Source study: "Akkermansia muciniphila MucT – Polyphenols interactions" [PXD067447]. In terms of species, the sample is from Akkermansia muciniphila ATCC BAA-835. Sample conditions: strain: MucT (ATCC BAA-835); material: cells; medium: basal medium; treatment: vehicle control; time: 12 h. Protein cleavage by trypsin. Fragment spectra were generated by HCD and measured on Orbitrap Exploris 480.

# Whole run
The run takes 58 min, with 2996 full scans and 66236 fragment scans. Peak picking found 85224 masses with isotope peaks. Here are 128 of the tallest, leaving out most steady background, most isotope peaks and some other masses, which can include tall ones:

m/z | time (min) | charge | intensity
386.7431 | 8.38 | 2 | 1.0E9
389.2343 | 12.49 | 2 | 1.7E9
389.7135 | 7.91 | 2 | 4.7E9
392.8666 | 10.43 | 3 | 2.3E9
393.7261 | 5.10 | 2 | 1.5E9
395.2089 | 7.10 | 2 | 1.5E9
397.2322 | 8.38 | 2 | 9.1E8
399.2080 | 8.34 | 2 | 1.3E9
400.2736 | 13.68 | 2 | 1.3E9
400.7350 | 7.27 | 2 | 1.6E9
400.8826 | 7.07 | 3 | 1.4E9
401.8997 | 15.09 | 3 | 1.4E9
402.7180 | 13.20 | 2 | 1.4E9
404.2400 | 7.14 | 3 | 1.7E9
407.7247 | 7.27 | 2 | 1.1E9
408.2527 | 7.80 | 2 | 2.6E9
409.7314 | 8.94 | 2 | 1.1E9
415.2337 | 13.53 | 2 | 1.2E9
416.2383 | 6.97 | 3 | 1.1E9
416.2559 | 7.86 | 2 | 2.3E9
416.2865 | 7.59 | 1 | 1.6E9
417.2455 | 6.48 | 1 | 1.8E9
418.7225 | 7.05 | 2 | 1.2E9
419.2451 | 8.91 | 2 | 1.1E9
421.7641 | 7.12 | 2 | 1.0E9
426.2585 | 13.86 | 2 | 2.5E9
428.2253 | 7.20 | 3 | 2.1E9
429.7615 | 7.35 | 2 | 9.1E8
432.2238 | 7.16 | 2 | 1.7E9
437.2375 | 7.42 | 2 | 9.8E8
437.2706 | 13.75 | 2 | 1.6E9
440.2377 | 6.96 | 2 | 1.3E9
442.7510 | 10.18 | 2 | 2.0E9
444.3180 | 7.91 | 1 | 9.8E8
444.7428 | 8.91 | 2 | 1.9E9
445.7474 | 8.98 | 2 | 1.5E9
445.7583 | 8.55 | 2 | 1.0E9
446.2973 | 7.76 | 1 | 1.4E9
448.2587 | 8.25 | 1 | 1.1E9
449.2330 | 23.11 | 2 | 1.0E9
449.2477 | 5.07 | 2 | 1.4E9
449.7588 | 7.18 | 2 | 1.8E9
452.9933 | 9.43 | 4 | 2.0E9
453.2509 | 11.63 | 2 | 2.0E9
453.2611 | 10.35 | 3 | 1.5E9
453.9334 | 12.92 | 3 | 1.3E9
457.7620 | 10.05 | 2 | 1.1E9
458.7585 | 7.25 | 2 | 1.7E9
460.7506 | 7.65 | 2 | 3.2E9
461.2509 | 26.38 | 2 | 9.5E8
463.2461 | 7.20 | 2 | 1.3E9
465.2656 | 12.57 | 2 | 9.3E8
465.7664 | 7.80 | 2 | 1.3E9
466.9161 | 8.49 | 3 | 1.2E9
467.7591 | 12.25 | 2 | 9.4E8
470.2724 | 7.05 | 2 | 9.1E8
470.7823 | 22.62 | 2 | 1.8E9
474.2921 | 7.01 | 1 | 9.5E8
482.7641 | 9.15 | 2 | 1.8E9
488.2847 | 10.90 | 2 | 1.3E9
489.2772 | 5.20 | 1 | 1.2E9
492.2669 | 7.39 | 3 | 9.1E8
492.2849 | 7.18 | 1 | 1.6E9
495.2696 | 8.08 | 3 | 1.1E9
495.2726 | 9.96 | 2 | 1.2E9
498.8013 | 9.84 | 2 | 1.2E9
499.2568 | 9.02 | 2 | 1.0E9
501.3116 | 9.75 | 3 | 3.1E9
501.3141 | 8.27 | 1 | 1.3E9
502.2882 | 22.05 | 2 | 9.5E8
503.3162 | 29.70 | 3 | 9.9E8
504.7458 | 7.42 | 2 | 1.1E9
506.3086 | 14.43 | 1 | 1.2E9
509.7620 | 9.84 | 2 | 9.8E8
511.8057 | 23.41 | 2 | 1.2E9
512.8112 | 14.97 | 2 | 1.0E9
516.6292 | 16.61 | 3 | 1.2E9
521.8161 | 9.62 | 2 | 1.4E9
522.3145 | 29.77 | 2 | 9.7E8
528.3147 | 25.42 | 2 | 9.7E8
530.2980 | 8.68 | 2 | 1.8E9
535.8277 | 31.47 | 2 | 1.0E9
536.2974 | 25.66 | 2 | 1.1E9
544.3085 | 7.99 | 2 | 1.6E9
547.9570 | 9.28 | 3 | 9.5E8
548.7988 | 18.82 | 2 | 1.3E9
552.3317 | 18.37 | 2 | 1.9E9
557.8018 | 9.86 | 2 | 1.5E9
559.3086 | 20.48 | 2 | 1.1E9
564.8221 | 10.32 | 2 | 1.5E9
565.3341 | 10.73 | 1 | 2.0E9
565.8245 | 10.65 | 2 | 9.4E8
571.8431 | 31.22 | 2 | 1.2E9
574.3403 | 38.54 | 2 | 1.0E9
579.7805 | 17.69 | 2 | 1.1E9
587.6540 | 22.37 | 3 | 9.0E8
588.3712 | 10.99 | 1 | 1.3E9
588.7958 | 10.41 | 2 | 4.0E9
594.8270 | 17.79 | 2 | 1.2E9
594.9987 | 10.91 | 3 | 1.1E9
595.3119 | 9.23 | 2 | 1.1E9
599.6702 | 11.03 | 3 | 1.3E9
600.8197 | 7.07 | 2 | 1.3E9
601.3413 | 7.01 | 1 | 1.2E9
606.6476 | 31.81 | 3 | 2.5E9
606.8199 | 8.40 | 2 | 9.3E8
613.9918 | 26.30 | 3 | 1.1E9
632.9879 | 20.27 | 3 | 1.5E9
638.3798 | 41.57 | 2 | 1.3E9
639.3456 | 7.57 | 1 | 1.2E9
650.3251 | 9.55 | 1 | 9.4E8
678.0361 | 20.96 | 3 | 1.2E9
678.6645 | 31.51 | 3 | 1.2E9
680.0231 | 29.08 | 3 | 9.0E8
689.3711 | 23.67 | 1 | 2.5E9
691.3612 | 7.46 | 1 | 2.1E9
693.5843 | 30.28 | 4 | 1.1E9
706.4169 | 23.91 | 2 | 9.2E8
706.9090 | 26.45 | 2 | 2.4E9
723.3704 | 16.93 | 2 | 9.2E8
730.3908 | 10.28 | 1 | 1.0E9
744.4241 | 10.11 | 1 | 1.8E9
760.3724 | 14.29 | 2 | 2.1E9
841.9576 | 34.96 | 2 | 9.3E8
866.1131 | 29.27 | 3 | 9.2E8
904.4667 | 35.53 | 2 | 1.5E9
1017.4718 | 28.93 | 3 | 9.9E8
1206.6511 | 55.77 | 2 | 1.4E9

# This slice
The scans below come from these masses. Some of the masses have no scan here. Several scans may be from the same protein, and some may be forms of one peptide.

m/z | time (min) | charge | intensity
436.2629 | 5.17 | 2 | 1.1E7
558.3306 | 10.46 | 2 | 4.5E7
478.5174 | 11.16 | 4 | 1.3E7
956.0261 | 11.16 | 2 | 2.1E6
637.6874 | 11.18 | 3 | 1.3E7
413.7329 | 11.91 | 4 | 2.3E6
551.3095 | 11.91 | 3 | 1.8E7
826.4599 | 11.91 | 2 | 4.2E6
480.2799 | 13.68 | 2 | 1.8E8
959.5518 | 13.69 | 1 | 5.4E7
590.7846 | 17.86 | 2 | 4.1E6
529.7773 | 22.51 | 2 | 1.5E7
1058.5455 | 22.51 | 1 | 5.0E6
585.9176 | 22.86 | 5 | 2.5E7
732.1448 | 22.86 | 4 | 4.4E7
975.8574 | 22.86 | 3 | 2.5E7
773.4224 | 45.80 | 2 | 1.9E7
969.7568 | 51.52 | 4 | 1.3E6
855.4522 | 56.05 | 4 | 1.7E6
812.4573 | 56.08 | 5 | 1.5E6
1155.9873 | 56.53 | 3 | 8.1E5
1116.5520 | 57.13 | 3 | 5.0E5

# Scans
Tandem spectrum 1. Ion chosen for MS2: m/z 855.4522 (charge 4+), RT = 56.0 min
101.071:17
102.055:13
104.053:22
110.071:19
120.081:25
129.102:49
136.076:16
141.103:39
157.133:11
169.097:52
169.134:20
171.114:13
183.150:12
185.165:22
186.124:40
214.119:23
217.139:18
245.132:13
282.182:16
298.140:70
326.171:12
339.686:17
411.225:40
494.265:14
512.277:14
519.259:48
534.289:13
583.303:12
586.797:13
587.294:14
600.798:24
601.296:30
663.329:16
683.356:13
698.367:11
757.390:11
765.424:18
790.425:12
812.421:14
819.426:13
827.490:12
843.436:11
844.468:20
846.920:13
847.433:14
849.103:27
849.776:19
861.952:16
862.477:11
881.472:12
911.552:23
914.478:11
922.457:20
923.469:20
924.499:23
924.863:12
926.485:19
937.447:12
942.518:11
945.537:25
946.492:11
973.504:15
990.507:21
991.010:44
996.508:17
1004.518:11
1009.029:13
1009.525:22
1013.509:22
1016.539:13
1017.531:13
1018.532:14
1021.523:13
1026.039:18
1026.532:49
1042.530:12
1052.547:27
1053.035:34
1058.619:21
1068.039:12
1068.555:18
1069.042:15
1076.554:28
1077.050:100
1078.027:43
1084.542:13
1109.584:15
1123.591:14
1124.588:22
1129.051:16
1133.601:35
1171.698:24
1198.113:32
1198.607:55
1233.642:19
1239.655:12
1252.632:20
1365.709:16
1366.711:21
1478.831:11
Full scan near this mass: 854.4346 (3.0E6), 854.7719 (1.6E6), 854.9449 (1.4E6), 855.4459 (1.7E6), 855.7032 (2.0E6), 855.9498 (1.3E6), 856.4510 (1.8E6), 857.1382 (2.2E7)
Best match: none found

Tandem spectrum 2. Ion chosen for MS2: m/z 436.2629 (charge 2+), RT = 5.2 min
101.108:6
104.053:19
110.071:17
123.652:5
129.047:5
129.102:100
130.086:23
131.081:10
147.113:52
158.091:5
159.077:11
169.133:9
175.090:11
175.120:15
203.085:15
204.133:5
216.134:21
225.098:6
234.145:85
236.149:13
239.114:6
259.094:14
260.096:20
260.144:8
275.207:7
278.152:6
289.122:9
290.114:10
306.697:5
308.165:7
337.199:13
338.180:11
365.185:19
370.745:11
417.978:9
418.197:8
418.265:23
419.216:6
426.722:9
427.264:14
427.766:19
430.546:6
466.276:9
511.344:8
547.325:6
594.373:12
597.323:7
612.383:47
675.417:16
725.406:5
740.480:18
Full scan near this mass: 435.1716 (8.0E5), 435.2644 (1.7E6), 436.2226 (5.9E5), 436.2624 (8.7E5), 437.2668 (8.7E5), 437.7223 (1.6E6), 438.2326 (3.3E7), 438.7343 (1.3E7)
Best match: MKTHVKK
Match confidence: fairly confident
Alternatives: n/a
Fragment matches: 129.10 is y1-H2O, 147.11 is y1, 612.38 is y5, 130.09 is y1-NH3, 104.05 is immonium M, 740.48 is y6, 110.07 is immonium H, 427.26 is precursor-H2O 2+, 594.37 is y5-H2O, 370.75 is y6 2+, 466.28 is int. KTHV, 511.34 is y4, 260.14 is b2, 275.21 is y2, 597.32 is b5, 101.11 is immonium K, 725.41 is b6, 306.70 is y5 2+

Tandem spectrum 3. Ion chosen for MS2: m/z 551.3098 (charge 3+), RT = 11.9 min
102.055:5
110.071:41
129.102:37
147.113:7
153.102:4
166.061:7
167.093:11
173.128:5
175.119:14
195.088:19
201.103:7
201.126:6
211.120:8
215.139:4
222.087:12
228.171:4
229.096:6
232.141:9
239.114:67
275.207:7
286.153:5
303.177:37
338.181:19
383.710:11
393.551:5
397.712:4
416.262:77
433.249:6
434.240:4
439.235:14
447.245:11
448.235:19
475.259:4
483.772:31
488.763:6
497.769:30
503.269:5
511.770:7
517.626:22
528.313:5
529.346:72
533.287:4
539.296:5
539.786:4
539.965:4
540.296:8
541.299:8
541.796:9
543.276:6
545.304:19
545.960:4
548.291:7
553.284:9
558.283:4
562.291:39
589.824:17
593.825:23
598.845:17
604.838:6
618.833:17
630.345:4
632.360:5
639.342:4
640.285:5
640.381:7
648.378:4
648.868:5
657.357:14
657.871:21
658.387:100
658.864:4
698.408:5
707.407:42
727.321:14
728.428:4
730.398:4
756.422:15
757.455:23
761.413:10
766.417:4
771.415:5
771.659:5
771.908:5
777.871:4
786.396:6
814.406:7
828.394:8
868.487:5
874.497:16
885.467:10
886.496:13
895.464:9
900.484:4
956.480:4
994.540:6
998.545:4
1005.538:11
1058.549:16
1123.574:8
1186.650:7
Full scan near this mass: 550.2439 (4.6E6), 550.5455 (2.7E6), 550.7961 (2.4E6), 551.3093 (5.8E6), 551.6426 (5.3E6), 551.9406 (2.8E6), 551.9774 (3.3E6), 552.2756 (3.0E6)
Best match: THVKKGDEVEIIAGR
Match confidence: confident
Alternatives: n/a
Fragment matches: 658.39 is y6, 416.26 is y4, 529.35 is y5, 239.11 is b2, 707.41 is y13 2+, 110.07 is immonium H, 562.29 is b10 2+, 303.18 is y3, 497.77 is b9 2+, 593.83 is y11 2+, 757.46 is y7, 517.63 is y14 3+, 657.87 is y12 2+, 448.24 is b8 2+, 338.18 is b3, 545.30 is precursor-H2O 3+, 618.83 is b11 2+, 1058.55 is y10, 175.12 is y1, 439.24 is b8-H2O 2+, 886.50 is y8, 383.71 is b7 2+, 232.14 is y2, 553.28 is b10-H2O 2+, 895.46 is b8, 1123.57 is b10, 211.12 is a2, 640.38 is y6-H2O, 1186.65 is y11, 994.54 is b9, 488.76 is b9-H2O 2+, 648.87 is y12-H2O 2+, 868.49 is y8-H2O, 286.15 is y3-NH3, 102.06 is immonium E, 730.40 is b14-H2O 2+, 228.17 is int. VK, 766.42 is b7

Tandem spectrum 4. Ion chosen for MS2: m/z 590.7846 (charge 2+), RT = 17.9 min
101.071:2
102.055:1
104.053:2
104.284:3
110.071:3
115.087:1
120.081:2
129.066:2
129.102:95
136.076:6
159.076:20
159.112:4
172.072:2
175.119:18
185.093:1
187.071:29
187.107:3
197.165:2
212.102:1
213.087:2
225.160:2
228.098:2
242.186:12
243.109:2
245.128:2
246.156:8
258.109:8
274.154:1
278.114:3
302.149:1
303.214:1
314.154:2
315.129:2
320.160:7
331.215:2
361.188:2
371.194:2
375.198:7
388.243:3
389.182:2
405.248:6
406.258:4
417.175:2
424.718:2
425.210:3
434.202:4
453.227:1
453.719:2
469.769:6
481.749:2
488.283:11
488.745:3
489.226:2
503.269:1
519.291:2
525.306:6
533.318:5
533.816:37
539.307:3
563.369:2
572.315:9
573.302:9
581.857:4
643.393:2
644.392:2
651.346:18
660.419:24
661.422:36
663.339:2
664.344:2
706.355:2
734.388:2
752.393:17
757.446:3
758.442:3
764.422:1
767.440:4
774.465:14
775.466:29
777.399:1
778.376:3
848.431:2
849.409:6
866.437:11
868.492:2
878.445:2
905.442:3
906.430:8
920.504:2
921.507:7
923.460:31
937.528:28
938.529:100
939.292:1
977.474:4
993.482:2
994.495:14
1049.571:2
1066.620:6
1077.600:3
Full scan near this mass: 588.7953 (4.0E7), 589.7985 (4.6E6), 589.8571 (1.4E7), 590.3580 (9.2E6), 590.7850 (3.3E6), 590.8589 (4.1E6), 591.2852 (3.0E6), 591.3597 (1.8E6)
Best match: DAAGNTYLEAR
Match confidence: confident
Alternatives: n/a
Fragment matches: 923.46 is y8, 187.07 is b2, 159.08 is a2, 651.35 is y5, 175.12 is y1, 752.39 is y6, 994.50 is y9, 488.28 is y4, 866.44 is y7, 258.11 is b3, 906.43 is y8-NH3, 246.16 is y2, 375.20 is y3, 849.41 is y7-NH3, 136.08 is immonium Y, 977.47 is y9-NH3, 905.44 is y8-H2O, 425.21 is y7-NH3 2+, 488.75 is y9-H2O 2+, 424.72 is y7-H2O 2+, 243.11 is int. AGN, 734.39 is y6-H2O, 315.13 is b4, 848.43 is y7-H2O, 453.72 is y8-NH3 2+, 102.06 is immonium E, 453.23 is y8-H2O 2+
Probably co-isolated: IKYNPFLKR (2+), giving 242.19 is b2, 303.21 is y2, 405.25 is b3, 519.29 is b4, 563.37 is y4, 660.42 is y5, 774.47 is y6, 937.53 is y7

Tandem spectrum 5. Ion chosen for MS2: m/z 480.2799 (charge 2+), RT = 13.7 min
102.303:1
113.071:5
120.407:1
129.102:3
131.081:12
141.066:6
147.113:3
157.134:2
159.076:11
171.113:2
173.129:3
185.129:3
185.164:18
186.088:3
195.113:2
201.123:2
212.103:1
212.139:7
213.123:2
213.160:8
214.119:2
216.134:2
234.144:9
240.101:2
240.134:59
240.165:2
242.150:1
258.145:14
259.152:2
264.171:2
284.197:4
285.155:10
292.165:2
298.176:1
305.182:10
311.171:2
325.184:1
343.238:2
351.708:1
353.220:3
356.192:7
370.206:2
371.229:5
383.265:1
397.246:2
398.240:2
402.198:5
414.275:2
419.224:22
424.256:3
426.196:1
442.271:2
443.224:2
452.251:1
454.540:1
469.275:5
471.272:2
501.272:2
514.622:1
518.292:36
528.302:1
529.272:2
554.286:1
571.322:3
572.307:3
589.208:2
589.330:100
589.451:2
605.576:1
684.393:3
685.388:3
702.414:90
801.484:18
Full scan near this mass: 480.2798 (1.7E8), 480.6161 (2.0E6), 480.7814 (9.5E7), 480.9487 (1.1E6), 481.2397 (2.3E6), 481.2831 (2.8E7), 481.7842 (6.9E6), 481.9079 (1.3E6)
Best match: GTVLAVNASK
Match confidence: confident
Alternatives: n/a
Fragment matches: 589.33 is y6, 702.41 is y7, 240.13 is b3-H2O, 518.29 is y5, 419.22 is y4, 185.16 is int. VL-CO, 801.48 is y8, 258.15 is b3, 131.08 is a2, 159.08 is b2, 285.16 is int. AVN, 305.18 is y3, 234.14 is y2, 213.16 is int. VL, 356.19 is int. AVNA, 141.07 is b2-H2O, 402.20 is y4-NH3, 371.23 is b4, 284.20 is int. VLA, 424.26 is b5-H2O, 147.11 is y1, 185.13 is int. LA, 129.10 is y1-H2O, 571.32 is y6-H2O, 572.31 is y6-NH3, 186.09 is int. NA, 685.39 is y7-NH3, 173.13 is int. TV-CO, 353.22 is b4-H2O, 214.12 is int. VN, 216.13 is y2-H2O, 398.24 is int. LAVN, 471.27 is precursor-H2O 2+, 201.12 is int. TV, 157.13 is int. LA-CO, 171.11 is int. AV, 383.27 is int. VLAV, 351.71 is y7 2+

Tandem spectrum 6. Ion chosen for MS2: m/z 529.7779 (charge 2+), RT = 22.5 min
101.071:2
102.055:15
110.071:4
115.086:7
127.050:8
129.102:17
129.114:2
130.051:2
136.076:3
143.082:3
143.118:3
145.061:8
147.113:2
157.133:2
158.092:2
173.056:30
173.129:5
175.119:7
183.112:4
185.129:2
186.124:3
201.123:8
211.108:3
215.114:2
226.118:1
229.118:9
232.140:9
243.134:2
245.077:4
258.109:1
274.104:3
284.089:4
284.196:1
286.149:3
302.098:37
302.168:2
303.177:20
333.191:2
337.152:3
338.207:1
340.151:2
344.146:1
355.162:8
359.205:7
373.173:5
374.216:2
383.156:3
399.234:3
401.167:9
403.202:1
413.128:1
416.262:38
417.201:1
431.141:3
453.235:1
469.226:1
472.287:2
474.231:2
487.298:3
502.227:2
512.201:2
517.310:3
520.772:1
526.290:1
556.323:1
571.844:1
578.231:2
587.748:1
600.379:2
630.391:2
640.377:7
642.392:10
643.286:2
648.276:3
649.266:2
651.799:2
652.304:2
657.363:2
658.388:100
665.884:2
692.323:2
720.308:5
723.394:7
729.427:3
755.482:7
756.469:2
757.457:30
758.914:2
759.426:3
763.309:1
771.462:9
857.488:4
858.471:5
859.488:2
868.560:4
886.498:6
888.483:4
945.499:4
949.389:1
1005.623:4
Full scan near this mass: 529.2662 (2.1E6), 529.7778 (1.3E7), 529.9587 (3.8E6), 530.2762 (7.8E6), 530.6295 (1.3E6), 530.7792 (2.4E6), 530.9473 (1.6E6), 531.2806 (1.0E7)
Against scan 3, the neutral mass is about 593.37 Da lighter. The peaks in common include that scan's y1, y2, y3, y4, y6, y7 and y8. Shifted by that mass: that scan's b7 to 173.06 (b2 here), b8 to 302.10 (b3 here), b9 to 401.17 (b4 here).
Best match: GDEVEIIAGR
Match confidence: confident
Alternatives: n/a
Fragment matches: 658.39 is y6, 416.26 is y4, 302.10 is b3, 757.46 is y7, 173.06 is b2, 303.18 is y3, 102.06 is immonium E, 229.12 is int. EV, 401.17 is b4, 232.14 is y2, 201.12 is int. EV-CO, 145.06 is a2, 175.12 is y1, 640.38 is y6-H2O, 886.50 is y8, 373.17 is a4, 284.09 is b3-H2O, 245.08 is int. DE, 286.15 is y3-NH3, 383.16 is b4-H2O, 274.10 is a3, 399.23 is y4-NH3, 211.11 is int. EV-H2O, 185.13 is int. IA, 215.11 is y2-NH3, 512.20 is b5-H2O, 158.09 is y1-NH3, 243.13 is int. EI, 157.13 is int. IA-CO, 129.11 is immonium R, 344.15 is int. DEV, 520.77 is precursor-H2O 2+
Probably co-isolated: AADTSHHIIGLIPSR (3+), giving 143.08 is b2, 258.11 is b3, 359.21 is y3, 472.29 is y4, 642.39 is y6, 720.31 is b7, 755.48 is y7, 868.56 is y8, 1005.62 is y9

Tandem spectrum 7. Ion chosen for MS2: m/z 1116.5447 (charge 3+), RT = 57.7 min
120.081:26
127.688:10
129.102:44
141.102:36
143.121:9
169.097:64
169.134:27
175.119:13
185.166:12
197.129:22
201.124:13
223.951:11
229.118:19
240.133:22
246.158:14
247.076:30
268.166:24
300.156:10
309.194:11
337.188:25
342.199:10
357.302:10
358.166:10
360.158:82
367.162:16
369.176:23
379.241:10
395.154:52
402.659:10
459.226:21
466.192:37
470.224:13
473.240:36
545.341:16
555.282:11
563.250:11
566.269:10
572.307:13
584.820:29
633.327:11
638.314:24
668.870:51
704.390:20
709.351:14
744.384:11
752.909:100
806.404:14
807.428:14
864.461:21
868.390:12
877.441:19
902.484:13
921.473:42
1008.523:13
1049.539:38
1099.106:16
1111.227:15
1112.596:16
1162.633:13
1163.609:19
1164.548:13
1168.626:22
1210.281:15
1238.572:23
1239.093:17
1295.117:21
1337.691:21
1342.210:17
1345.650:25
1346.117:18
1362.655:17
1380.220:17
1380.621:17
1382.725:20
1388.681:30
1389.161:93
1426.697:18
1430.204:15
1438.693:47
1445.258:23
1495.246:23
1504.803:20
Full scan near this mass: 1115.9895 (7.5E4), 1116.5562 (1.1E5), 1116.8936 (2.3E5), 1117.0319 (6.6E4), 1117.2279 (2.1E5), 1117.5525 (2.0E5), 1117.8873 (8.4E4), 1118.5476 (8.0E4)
Best match: none found

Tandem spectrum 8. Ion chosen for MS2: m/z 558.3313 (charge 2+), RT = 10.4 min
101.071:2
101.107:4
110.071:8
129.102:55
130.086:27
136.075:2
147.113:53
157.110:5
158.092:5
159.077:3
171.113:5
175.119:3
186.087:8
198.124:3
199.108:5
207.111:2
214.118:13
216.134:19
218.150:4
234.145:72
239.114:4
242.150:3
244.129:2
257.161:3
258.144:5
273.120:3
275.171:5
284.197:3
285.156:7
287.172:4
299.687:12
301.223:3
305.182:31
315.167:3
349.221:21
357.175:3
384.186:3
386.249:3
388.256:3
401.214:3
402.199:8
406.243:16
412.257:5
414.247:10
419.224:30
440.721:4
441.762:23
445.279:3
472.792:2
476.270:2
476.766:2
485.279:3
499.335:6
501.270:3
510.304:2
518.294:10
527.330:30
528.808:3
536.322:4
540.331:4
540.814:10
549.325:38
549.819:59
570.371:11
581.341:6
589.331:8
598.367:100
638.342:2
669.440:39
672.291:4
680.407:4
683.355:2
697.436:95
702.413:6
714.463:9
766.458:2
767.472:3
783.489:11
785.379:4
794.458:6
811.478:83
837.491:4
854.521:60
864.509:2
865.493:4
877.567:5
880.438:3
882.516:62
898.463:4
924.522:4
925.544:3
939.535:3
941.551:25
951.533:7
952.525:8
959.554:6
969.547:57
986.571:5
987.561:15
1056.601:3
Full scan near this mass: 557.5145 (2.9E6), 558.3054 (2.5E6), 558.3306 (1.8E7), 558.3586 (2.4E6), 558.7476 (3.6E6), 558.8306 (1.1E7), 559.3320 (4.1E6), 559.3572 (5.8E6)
Relative to scan 5, the neutral mass is about 156.10 Da heavier. Recurring here: that scan's y1, y2, y3, y4, y5, y6 and y7. Moved by the same mass: that scan's b3 to 414.25 (b4 here), b4 to 527.33 (b5 here).
Best match: RGTVLAVNASK
Match confidence: confident
Alternatives: n/a
Fragment matches: 598.37 is b6, 697.44 is b7, 811.48 is b8, 234.15 is y2, 882.52 is b9, 854.52 is a9, 549.82 is precursor-NH3 2+, 969.55 is b10, 129.10 is y1-H2O, 147.11 is y1, 669.44 is a7, 549.33 is precursor-H2O 2+, 305.18 is y3, 527.33 is b5, 419.22 is y4, 130.09 is y1-NH3, 941.55 is a10, 441.76 is b9 2+, 349.22 is b7 2+, 216.13 is y2-H2O, 406.24 is b8 2+, 214.12 is int. VN, 299.69 is b6 2+, 783.49 is a8, 570.37 is a6, 414.25 is b4, 518.29 is y5, 589.33 is y6, 186.09 is int. NA, 402.20 is y4-NH3, 952.53 is b10-NH3, 285.16 is int. AVN, 951.53 is b10-H2O, 499.34 is a5, 581.34 is b6-NH3, 702.41 is y7, 794.46 is b8-NH3, 959.55 is y10, 158.09 is int. NA-CO, 171.11 is int. AV, 258.14 is int. GTV, 680.41 is b7-NH3, 101.11 is immonium K, 287.17 is y3-H2O, 865.49 is b9-NH3, 485.28 is b10 2+, 284.20 is int. VLA, 386.25 is a4, 273.12 is int. NAS, 501.27 is y5-NH3, 159.08 is int. GT, 401.21 is y4-H2O, 476.77 is b10-NH3 2+, 476.27 is b10-H2O 2+, 864.51 is b9-H2O, 510.30 is b5-NH3

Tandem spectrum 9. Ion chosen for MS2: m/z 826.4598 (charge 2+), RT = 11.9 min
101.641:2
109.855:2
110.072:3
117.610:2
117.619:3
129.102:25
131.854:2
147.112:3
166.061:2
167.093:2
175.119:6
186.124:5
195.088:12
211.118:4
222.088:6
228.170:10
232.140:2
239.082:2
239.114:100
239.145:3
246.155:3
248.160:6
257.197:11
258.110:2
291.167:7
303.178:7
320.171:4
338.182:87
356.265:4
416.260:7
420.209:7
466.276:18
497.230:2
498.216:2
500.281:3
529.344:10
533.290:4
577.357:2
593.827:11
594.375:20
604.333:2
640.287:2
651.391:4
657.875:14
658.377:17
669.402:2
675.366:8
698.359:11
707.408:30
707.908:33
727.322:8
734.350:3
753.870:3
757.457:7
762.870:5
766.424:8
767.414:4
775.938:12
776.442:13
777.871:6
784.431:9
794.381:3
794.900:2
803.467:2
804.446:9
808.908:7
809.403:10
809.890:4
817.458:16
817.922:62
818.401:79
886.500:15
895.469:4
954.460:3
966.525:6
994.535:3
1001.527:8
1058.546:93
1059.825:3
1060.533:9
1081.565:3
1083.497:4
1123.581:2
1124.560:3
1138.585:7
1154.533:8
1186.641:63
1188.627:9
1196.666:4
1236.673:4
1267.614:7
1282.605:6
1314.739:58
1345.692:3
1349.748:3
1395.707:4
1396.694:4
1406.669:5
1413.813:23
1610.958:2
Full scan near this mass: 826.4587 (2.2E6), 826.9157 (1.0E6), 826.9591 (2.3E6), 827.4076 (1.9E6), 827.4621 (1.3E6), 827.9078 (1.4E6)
The same neutral mass as scan 3, in a different charge state and at about the same time. The peaks in common include that scan's y6, y7, y8, y10, y11, y11 2+, y12 2+ and y13 2+.
Best match: THVKKGDEVEIIAGR
Match confidence: confident
Alternatives: n/a
Fragment matches: 239.11 is b2, 1058.55 is y10, 338.18 is b3, 1186.64 is y11, 1314.74 is y12, 707.91 is y13 2+ 13C, 707.41 is y13 2+, 1413.81 is y13, 594.38 is b5, 466.28 is b4, 658.38 is y6, 817.46 is precursor-H2O 2+, 886.50 is y8, 657.88 is y12 2+, 776.44 is y14 2+ 13C, 775.94 is y14 2+, 257.20 is int. KK, 593.83 is y11 2+, 228.17 is int. VK, 529.34 is y5, 766.42 is b7, 1001.53 is y9, 675.37 is b12 2+, 757.46 is y7, 416.26 is y4, 303.18 is y3, 175.12 is y1, 186.12 is int. KG, 356.27 is int. VKK, 320.17 is b3-H2O, 767.41 is y14-NH3 2+, 651.39 is b6, 211.12 is a2, 1236.67 is b11, 895.47 is b8, 110.07 is immonium H, 994.54 is b9, 1349.75 is b12, 1123.58 is b10, 577.36 is b5-NH3, 232.14 is y2
Probably co-isolated: QEKEGDYKAALESGK (2+), giving 147.11 is y1, 258.11 is b2, 291.17 is y3, 420.21 is y4, 533.29 is y5, 604.33 is y6, 803.47 is y8, 966.53 is y9, 1267.61 is y12, 1395.71 is y13

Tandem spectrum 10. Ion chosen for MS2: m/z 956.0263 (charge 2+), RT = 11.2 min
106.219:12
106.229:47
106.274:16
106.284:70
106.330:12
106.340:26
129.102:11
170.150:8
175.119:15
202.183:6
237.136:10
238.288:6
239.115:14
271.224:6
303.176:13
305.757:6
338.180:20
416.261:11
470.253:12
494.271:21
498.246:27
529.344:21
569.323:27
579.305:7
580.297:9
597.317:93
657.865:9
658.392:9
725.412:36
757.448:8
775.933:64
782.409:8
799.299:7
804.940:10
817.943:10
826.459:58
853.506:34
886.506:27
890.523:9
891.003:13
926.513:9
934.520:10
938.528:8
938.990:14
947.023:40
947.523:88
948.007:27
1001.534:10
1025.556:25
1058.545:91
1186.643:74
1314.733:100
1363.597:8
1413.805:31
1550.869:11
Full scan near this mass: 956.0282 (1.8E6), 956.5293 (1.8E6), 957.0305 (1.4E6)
Relative to scan 3, the neutral mass is about 259.13 Da heavier. Recurring here: scan 3's y4, y5, y6, y7, y8, y10, y11 and y12 2+. Shifted by that mass: that scan's b2 to 498.25 (b4 here), b3 to 597.32 (b5 here), b7 to 1025.56 (b9 here).
Best match: MKTHVKKGDEVEIIAGR
Match confidence: confident
Alternatives: n/a
Fragment matches: 1314.73 is y12, 597.32 is b5, 1058.55 is y10, 947.52 is precursor-NH3 2+, 1186.64 is y11, 775.93 is y14 2+, 826.46 is y15 2+, 947.02 is precursor-H2O 2+, 725.41 is b6, 853.51 is b7, 1413.81 is y13, 498.25 is b4, 569.32 is a5, 886.51 is y8, 1025.56 is b9, 529.34 is y5, 338.18 is int. THV, 175.12 is y1, 239.12 is int. TH, 303.18 is y3, 470.25 is a4, 416.26 is y4, 1550.87 is y14, 237.14 is int. HV, 817.94 is y15-NH3 2+, 1001.53 is y9, 804.94 is b14 2+, 580.30 is b5-NH3, 657.87 is y12 2+, 658.39 is y6, 757.45 is y7, 579.31 is b5-H2O

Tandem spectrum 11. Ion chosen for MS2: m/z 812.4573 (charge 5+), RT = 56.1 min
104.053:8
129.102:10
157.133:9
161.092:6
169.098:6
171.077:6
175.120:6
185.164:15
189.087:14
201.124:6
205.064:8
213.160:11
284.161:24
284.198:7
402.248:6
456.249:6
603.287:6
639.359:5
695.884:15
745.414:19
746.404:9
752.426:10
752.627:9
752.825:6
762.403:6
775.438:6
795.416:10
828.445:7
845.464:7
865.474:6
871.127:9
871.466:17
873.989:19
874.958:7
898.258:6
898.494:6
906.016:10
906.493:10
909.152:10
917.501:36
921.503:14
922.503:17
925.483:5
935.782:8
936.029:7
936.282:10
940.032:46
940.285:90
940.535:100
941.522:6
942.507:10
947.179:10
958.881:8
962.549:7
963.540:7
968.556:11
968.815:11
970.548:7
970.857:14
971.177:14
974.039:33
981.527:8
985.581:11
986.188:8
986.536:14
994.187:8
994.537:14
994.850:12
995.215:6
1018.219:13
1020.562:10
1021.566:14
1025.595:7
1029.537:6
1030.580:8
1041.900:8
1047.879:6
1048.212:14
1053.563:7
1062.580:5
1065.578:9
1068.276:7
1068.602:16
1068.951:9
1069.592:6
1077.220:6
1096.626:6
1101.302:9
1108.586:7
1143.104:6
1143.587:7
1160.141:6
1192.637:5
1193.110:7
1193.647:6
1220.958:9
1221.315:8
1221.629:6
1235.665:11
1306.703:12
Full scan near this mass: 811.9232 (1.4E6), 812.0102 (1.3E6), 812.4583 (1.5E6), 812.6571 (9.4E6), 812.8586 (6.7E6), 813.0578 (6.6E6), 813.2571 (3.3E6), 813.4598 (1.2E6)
Best match: TSLPASSLVETVANKIKQMILSGSLVNILPGERELGHR
Match confidence: fairly confident
Alternatives: n/a
Fragment matches: 917.50 is y17 2+, 974.04 is y18 2+, 284.16 is b3-H2O, 873.99 is y16 2+, 745.41 is y13 2+, 1068.60 is y29 3+ 13C, 695.88 is y12 2+, 1021.57 is y19-H2O 2+, 189.09 is b2, 1101.30 is y30 3+, 1030.58 is y19 2+, 104.05 is immonium M, 845.46 is y15 2+, 1068.28 is y29 3+, 171.08 is b2-H2O, 161.09 is a2, 456.25 is int. PASSL, 865.47 is y16-NH3 2+, 1160.14 is y21 2+, 175.12 is y1

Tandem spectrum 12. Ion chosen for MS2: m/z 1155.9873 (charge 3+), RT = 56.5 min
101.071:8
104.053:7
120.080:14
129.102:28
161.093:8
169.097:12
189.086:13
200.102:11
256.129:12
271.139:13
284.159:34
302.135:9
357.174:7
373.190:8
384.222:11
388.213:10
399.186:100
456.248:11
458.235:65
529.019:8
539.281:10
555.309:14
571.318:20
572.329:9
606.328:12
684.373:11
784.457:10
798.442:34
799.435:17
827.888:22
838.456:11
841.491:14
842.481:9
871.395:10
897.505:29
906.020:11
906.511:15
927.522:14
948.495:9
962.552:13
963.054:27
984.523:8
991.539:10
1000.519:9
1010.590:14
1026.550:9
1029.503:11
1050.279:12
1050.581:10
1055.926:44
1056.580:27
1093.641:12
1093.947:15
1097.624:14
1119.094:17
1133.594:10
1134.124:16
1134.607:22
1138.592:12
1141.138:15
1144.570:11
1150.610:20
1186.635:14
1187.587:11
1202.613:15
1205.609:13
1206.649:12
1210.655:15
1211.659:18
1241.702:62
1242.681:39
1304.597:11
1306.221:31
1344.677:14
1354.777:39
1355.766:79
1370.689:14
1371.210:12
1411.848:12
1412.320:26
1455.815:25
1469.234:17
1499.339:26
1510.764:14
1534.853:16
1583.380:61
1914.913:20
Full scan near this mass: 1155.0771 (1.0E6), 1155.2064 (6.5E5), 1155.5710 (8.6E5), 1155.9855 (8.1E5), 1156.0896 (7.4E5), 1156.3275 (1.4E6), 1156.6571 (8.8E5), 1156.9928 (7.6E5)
Best match: TSLPASSLVETVANKIKQMILSGSLVNILPGER
Match confidence: fairly confident
Alternatives: n/a
Fragment matches: 458.24 is y4, 1241.70 is y12, 1354.78 is y13, 798.44 is y7, 284.16 is b3-H2O, 897.51 is y8, 1056.58 is b20 2+, 571.32 is y5, 1141.14 is y21 2+, 1010.59 is y9, 1097.62 is y10, 1370.69 is b14, 555.31 is int. PASSLV, 189.09 is b2, 256.13 is int. PAS, 838.46 is b9-H2O, 539.28 is b6-H2O, 991.54 is b19-NH3 2+, 101.07 is immonium Q, 373.19 is int. QMI, 161.09 is a2, 104.05 is immonium M

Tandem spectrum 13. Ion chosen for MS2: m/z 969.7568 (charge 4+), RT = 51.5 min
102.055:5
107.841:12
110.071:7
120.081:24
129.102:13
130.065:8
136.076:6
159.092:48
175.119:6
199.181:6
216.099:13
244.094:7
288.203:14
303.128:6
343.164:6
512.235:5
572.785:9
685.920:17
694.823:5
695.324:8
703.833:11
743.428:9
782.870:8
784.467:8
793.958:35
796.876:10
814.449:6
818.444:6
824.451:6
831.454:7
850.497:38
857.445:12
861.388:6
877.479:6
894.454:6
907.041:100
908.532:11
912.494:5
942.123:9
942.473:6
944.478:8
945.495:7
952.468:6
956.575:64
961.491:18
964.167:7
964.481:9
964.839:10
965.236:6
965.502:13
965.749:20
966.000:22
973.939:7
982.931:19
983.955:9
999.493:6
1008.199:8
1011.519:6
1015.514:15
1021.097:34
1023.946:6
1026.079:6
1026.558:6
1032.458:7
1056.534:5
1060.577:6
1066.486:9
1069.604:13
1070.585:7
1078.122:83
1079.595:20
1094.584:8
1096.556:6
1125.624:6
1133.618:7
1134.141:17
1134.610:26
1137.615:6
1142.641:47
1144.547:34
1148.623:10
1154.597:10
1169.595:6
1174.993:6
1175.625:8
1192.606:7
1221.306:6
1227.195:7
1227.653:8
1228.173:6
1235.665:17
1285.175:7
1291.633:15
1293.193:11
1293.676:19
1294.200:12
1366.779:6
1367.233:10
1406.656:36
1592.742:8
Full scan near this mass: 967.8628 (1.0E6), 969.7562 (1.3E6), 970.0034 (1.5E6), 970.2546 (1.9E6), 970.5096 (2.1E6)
Best match: TNSLVRADSAEFDWENEVLLTDAIRAKMEGLILR
Match confidence: confident
Alternatives: n/a
Fragment matches: 907.04 is y16 2+, 1078.12 is y19 2+, 956.58 is y17 2+, 159.09 is immonium W, 1142.64 is y20 2+, 850.50 is y15 2+, 1406.66 is b13, 793.96 is y14 2+, 1144.55 is b11, 1021.10 is y18 2+, 120.08 is immonium F, 966.00 is precursor-NH3 4+ 13C2, 965.75 is precursor-NH3 4+ 13C, 982.93 is b17 2+, 1134.14 is y20-NH3 2+, 685.92 is y12 2+, 1235.67 is y21 2+, 1291.63 is b12, 1015.51 is b10, 288.20 is y2, 1069.60 is y19-NH3 2+, 965.50 is precursor-NH3 4+, 216.10 is b2, 857.45 is b8, 703.83 is b13 2+, 1293.19 is y22 2+, 796.88 is b14 2+, 743.43 is y13 2+, 572.79 is b11 2+, 695.32 is b13-NH3 2+, 1592.74 is b14, 944.48 is b9, 1032.46 is b18 2+, 1133.62 is y20-H2O 2+, 973.94 is b17-H2O 2+, 244.09 is int. EN, 814.45 is y7-NH3, 175.12 is y1, 343.16 is int. NEV, 303.13 is b3, 861.39 is b15 2+, 965.24 is precursor-H2O 4+, 1023.95 is b18-NH3 2+, 102.06 is immonium E, 694.82 is b13-H2O 2+

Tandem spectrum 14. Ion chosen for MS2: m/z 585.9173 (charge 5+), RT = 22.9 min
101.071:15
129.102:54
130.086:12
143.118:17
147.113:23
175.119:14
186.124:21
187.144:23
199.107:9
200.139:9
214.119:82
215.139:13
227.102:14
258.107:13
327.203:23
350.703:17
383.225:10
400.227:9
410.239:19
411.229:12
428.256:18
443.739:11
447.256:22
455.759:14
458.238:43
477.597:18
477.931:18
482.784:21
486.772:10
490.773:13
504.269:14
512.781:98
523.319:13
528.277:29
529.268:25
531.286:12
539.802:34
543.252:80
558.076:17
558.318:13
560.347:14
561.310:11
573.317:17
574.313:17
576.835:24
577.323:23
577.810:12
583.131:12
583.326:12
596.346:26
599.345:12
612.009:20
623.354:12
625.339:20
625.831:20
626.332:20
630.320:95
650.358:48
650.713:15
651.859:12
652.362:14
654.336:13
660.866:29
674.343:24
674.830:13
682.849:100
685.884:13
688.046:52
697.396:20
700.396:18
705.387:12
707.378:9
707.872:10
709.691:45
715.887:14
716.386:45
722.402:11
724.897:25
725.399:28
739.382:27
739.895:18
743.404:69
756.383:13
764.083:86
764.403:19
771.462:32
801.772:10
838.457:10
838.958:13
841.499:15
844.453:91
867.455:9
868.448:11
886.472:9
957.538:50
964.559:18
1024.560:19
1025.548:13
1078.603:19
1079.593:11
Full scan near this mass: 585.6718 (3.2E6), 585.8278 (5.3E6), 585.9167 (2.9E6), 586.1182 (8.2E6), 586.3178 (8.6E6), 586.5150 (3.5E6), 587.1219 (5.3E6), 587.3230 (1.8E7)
Best match: KAVRPTEQNPEGGIQEINGPIHISNVK
Match confidence: confident
Alternatives: n/a
Fragment matches: 682.85 is b13 2+, 512.78 is b9 2+, 129.10 is y1-H2O, 716.39 is y13-NH3 2+, 539.80 is y10 2+, 660.87 is y12 2+, 725.40 is y13 2+ 13C, 739.38 is b14 2+, 596.35 is y11 2+, 724.90 is y13 2+, 674.34 is b13-NH3 2+, 147.11 is y1, 327.20 is b6 2+, 447.26 is y4, 482.78 is y9 2+, 697.40 is y6, 625.83 is b11 2+, 626.33 is b11 2+ 13C, 1078.60 is y10, 1024.56 is b9, 964.56 is y9, 101.07 is immonium Q, 715.89 is y13-H2O 2+, 652.36 is y12-NH3 2+, 560.35 is y5, 504.27 is b9-NH3 2+, 455.76 is b8 2+, 838.96 is y16 2+ 13C, 654.34 is b12 2+, 531.29 is y10-NH3 2+, 130.09 is y1-NH3, 651.86 is y12-H2O 2+, 561.31 is b10 2+, 838.46 is y16 2+, 200.14 is b2
Probably co-isolated: VNLTITAGPER (2+), giving 175.12 is y1, 214.12 is b2, 458.24 is y4, 529.27 is y5, 630.32 is y6, 743.40 is y7, 844.45 is y8, 957.54 is y9

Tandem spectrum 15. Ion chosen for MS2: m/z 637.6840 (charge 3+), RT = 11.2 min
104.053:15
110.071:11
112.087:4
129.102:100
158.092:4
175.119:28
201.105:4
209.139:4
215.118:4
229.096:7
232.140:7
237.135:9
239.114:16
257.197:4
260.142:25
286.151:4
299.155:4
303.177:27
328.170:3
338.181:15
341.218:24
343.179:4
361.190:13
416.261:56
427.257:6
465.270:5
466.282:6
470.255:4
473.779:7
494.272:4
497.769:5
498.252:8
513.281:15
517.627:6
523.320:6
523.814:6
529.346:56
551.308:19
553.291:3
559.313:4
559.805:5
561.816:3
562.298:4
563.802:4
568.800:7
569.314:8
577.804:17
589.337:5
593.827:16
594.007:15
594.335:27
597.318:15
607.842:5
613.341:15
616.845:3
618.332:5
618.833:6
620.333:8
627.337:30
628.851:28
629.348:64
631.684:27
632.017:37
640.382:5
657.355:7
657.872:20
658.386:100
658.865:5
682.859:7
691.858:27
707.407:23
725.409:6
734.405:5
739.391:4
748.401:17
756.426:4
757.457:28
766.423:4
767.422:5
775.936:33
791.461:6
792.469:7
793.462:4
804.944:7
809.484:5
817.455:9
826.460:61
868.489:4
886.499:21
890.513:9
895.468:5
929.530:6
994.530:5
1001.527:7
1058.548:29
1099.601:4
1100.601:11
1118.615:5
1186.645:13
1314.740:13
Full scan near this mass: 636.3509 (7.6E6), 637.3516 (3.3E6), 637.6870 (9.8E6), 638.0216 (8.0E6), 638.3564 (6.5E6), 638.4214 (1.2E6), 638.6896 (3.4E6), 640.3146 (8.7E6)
Same neutral mass as scan 10, in a different charge state and at about the same time. The peaks in common include scan 10's y8, y9, y10, y11, y12, y12 2+, y14 2+ and y15 2+.
Best match: MKTHVKKGDEVEIIAGR
Match confidence: fairly confident
Alternatives: n/a
Fragment matches: 658.39 is y6, 826.46 is y15 2+, 416.26 is y4, 529.35 is y5, 632.02 is precursor-NH3 3+, 775.94 is y14 2+, 627.34 is b11 2+, 1058.55 is y10, 757.46 is y7, 175.12 is y1, 631.68 is precursor-H2O 3+, 303.18 is y3, 691.86 is b12 2+, 260.14 is b2, 707.41 is y13 2+, 886.50 is y8, 657.87 is y12 2+, 551.31 is y15 3+, 748.40 is b13 2+, 577.80 is b10 2+, 239.11 is int. TH, 593.83 is y11 2+, 513.28 is b9 2+, 597.32 is b5, 104.05 is immonium M, 594.01 is y16 3+, 338.18 is int. THV, 1186.65 is y11, 1314.74 is y12, 361.19 is b3, 110.07 is immonium H, 890.51 is y16 2+, 237.14 is int. HV, 817.46 is y15-H2O 2+, 498.25 is b4, 682.86 is b12-H2O 2+, 568.80 is b10-H2O 2+, 232.14 is y2, 804.94 is b14 2+, 1001.53 is y9, 725.41 is b6, 517.63 is y14 3+, 427.26 is b7 2+, 618.83 is b11-H2O 2+ 13C, 767.42 is y14-NH3 2+, 640.38 is y6-H2O, 618.33 is b11-H2O 2+, 470.26 is a4, 158.09 is y1-NH3, 209.14 is int. HV-CO, 343.18 is b3-H2O, 739.39 is b13-H2O 2+, 257.20 is int. KK, 868.49 is y8-H2O, 112.09 is immonium R-NH3, 286.15 is y3-NH3

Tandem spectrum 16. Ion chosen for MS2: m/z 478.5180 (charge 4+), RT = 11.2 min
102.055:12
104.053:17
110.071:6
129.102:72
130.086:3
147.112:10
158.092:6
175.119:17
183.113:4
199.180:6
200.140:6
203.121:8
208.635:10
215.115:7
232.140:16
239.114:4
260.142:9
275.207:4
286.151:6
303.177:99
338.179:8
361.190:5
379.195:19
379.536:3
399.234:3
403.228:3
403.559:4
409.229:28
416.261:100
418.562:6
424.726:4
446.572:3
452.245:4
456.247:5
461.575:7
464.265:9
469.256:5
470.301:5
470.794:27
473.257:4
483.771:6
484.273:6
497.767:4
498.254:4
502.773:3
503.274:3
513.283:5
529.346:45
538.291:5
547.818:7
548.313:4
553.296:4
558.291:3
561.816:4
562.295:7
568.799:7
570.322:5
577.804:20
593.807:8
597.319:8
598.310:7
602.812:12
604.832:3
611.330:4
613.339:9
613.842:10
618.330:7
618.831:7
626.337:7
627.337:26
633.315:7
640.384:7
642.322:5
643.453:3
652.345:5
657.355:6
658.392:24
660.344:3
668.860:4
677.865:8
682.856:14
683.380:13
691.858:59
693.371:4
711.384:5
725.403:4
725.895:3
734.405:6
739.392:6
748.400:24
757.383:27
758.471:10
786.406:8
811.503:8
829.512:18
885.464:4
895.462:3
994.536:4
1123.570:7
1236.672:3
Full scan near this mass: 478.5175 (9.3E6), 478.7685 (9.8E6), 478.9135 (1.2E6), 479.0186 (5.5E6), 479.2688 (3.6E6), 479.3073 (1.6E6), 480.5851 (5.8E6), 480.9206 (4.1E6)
Same neutral mass as scan 10, at another charge and at about the same time. Recurring here: scan 10's b4, b5, y1, y3, y4, y5 and y6.
Best match: MKTHVKKGDEVEIIAGR
Match confidence: fairly confident
Alternatives: n/a
Fragment matches: 416.26 is y4, 303.18 is y3, 691.86 is b12 2+, 529.35 is y5, 627.34 is b11 2+, 748.40 is b13 2+, 658.39 is y6, 577.80 is b10 2+, 104.05 is immonium M, 175.12 is y1, 232.14 is y2, 682.86 is b12-H2O 2+, 102.06 is immonium E, 208.64 is y4 2+, 260.14 is b2, 597.32 is b5, 215.12 is y2-NH3, 640.38 is y6-H2O, 618.83 is b11-NH3 2+, 461.58 is b12 3+, 618.33 is b11-H2O 2+, 568.80 is b10-H2O 2+, 110.07 is immonium H, 286.15 is y3-NH3, 739.39 is b13-H2O 2+, 418.56 is b11 3+, 158.09 is y1-NH3, 513.28 is b9 2+, 361.19 is b3, 498.25 is b4, 239.11 is int. TH, 399.23 is y4-NH3

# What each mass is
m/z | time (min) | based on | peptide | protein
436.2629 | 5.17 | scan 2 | MKTHVKK | rplX
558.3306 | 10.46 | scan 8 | RGTVLAVNASK | rplX
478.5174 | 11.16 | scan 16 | MKTHVKKGDEVEIIAGR | rplX
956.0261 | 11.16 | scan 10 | MKTHVKKGDEVEIIAGR | rplX
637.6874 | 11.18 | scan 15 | MKTHVKKGDEVEIIAGR | rplX
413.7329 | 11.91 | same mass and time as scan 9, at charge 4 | THVKKGDEVEIIAGR | rplX
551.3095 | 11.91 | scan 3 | THVKKGDEVEIIAGR | rplX
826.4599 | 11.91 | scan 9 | THVKKGDEVEIIAGR | rplX
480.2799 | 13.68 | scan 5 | GTVLAVNASK | rplX
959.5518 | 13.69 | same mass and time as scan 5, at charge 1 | GTVLAVNASK | rplX
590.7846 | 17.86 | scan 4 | DAAGNTYLEAR | Organic solvent tolerance protein OstA-like protein (B2UKY8)
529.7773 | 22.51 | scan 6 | GDEVEIIAGR | rplX
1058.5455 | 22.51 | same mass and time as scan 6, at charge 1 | GDEVEIIAGR | rplX
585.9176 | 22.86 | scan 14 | KAVRPTEQNPEGGIQEINGPIHISNVK | rplX
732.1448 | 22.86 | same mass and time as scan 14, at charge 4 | KAVRPTEQNPEGGIQEINGPIHISNVK | rplX
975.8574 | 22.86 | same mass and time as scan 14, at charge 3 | KAVRPTEQNPEGGIQEINGPIHISNVK | rplX
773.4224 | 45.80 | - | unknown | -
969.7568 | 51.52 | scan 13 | TNSLVRADSAEFDWENEVLLTDAIRAKMEGLILR | Organic solvent tolerance protein OstA-like protein (B2UKY8)
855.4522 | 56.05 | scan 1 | unknown | -
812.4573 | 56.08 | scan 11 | TSLPASSLVETVANKIKQMILSGSLVNILPGERELGHR | Regulatory protein GntR HTH (B2UM47)
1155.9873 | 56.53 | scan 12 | TSLPASSLVETVANKIKQMILSGSLVNILPGER | Regulatory protein GntR HTH (B2UM47)
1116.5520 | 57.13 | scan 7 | unknown | -

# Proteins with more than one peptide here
- Scans 2, 3, 5, 6, 8, 9, 10, 14, 15 and 16: 7 peptides of Large ribosomal subunit protein uL24 (rplX, B2UQM2). These scans cover residues 1-17, 23-33 and 46-72 of its 75 residues.
- Scans 4 and 13: 2 peptides of Organic solvent tolerance protein OstA-like protein (Amuc_1439, B2UKY8). These scans cover residues 126-159 and 168-178 of its 795 residues.
- Scans 11 and 12: 2 peptides of Regulatory protein GntR HTH (Amuc_1673, B2UM47). These scans cover residues 2-39 of its 366 residues.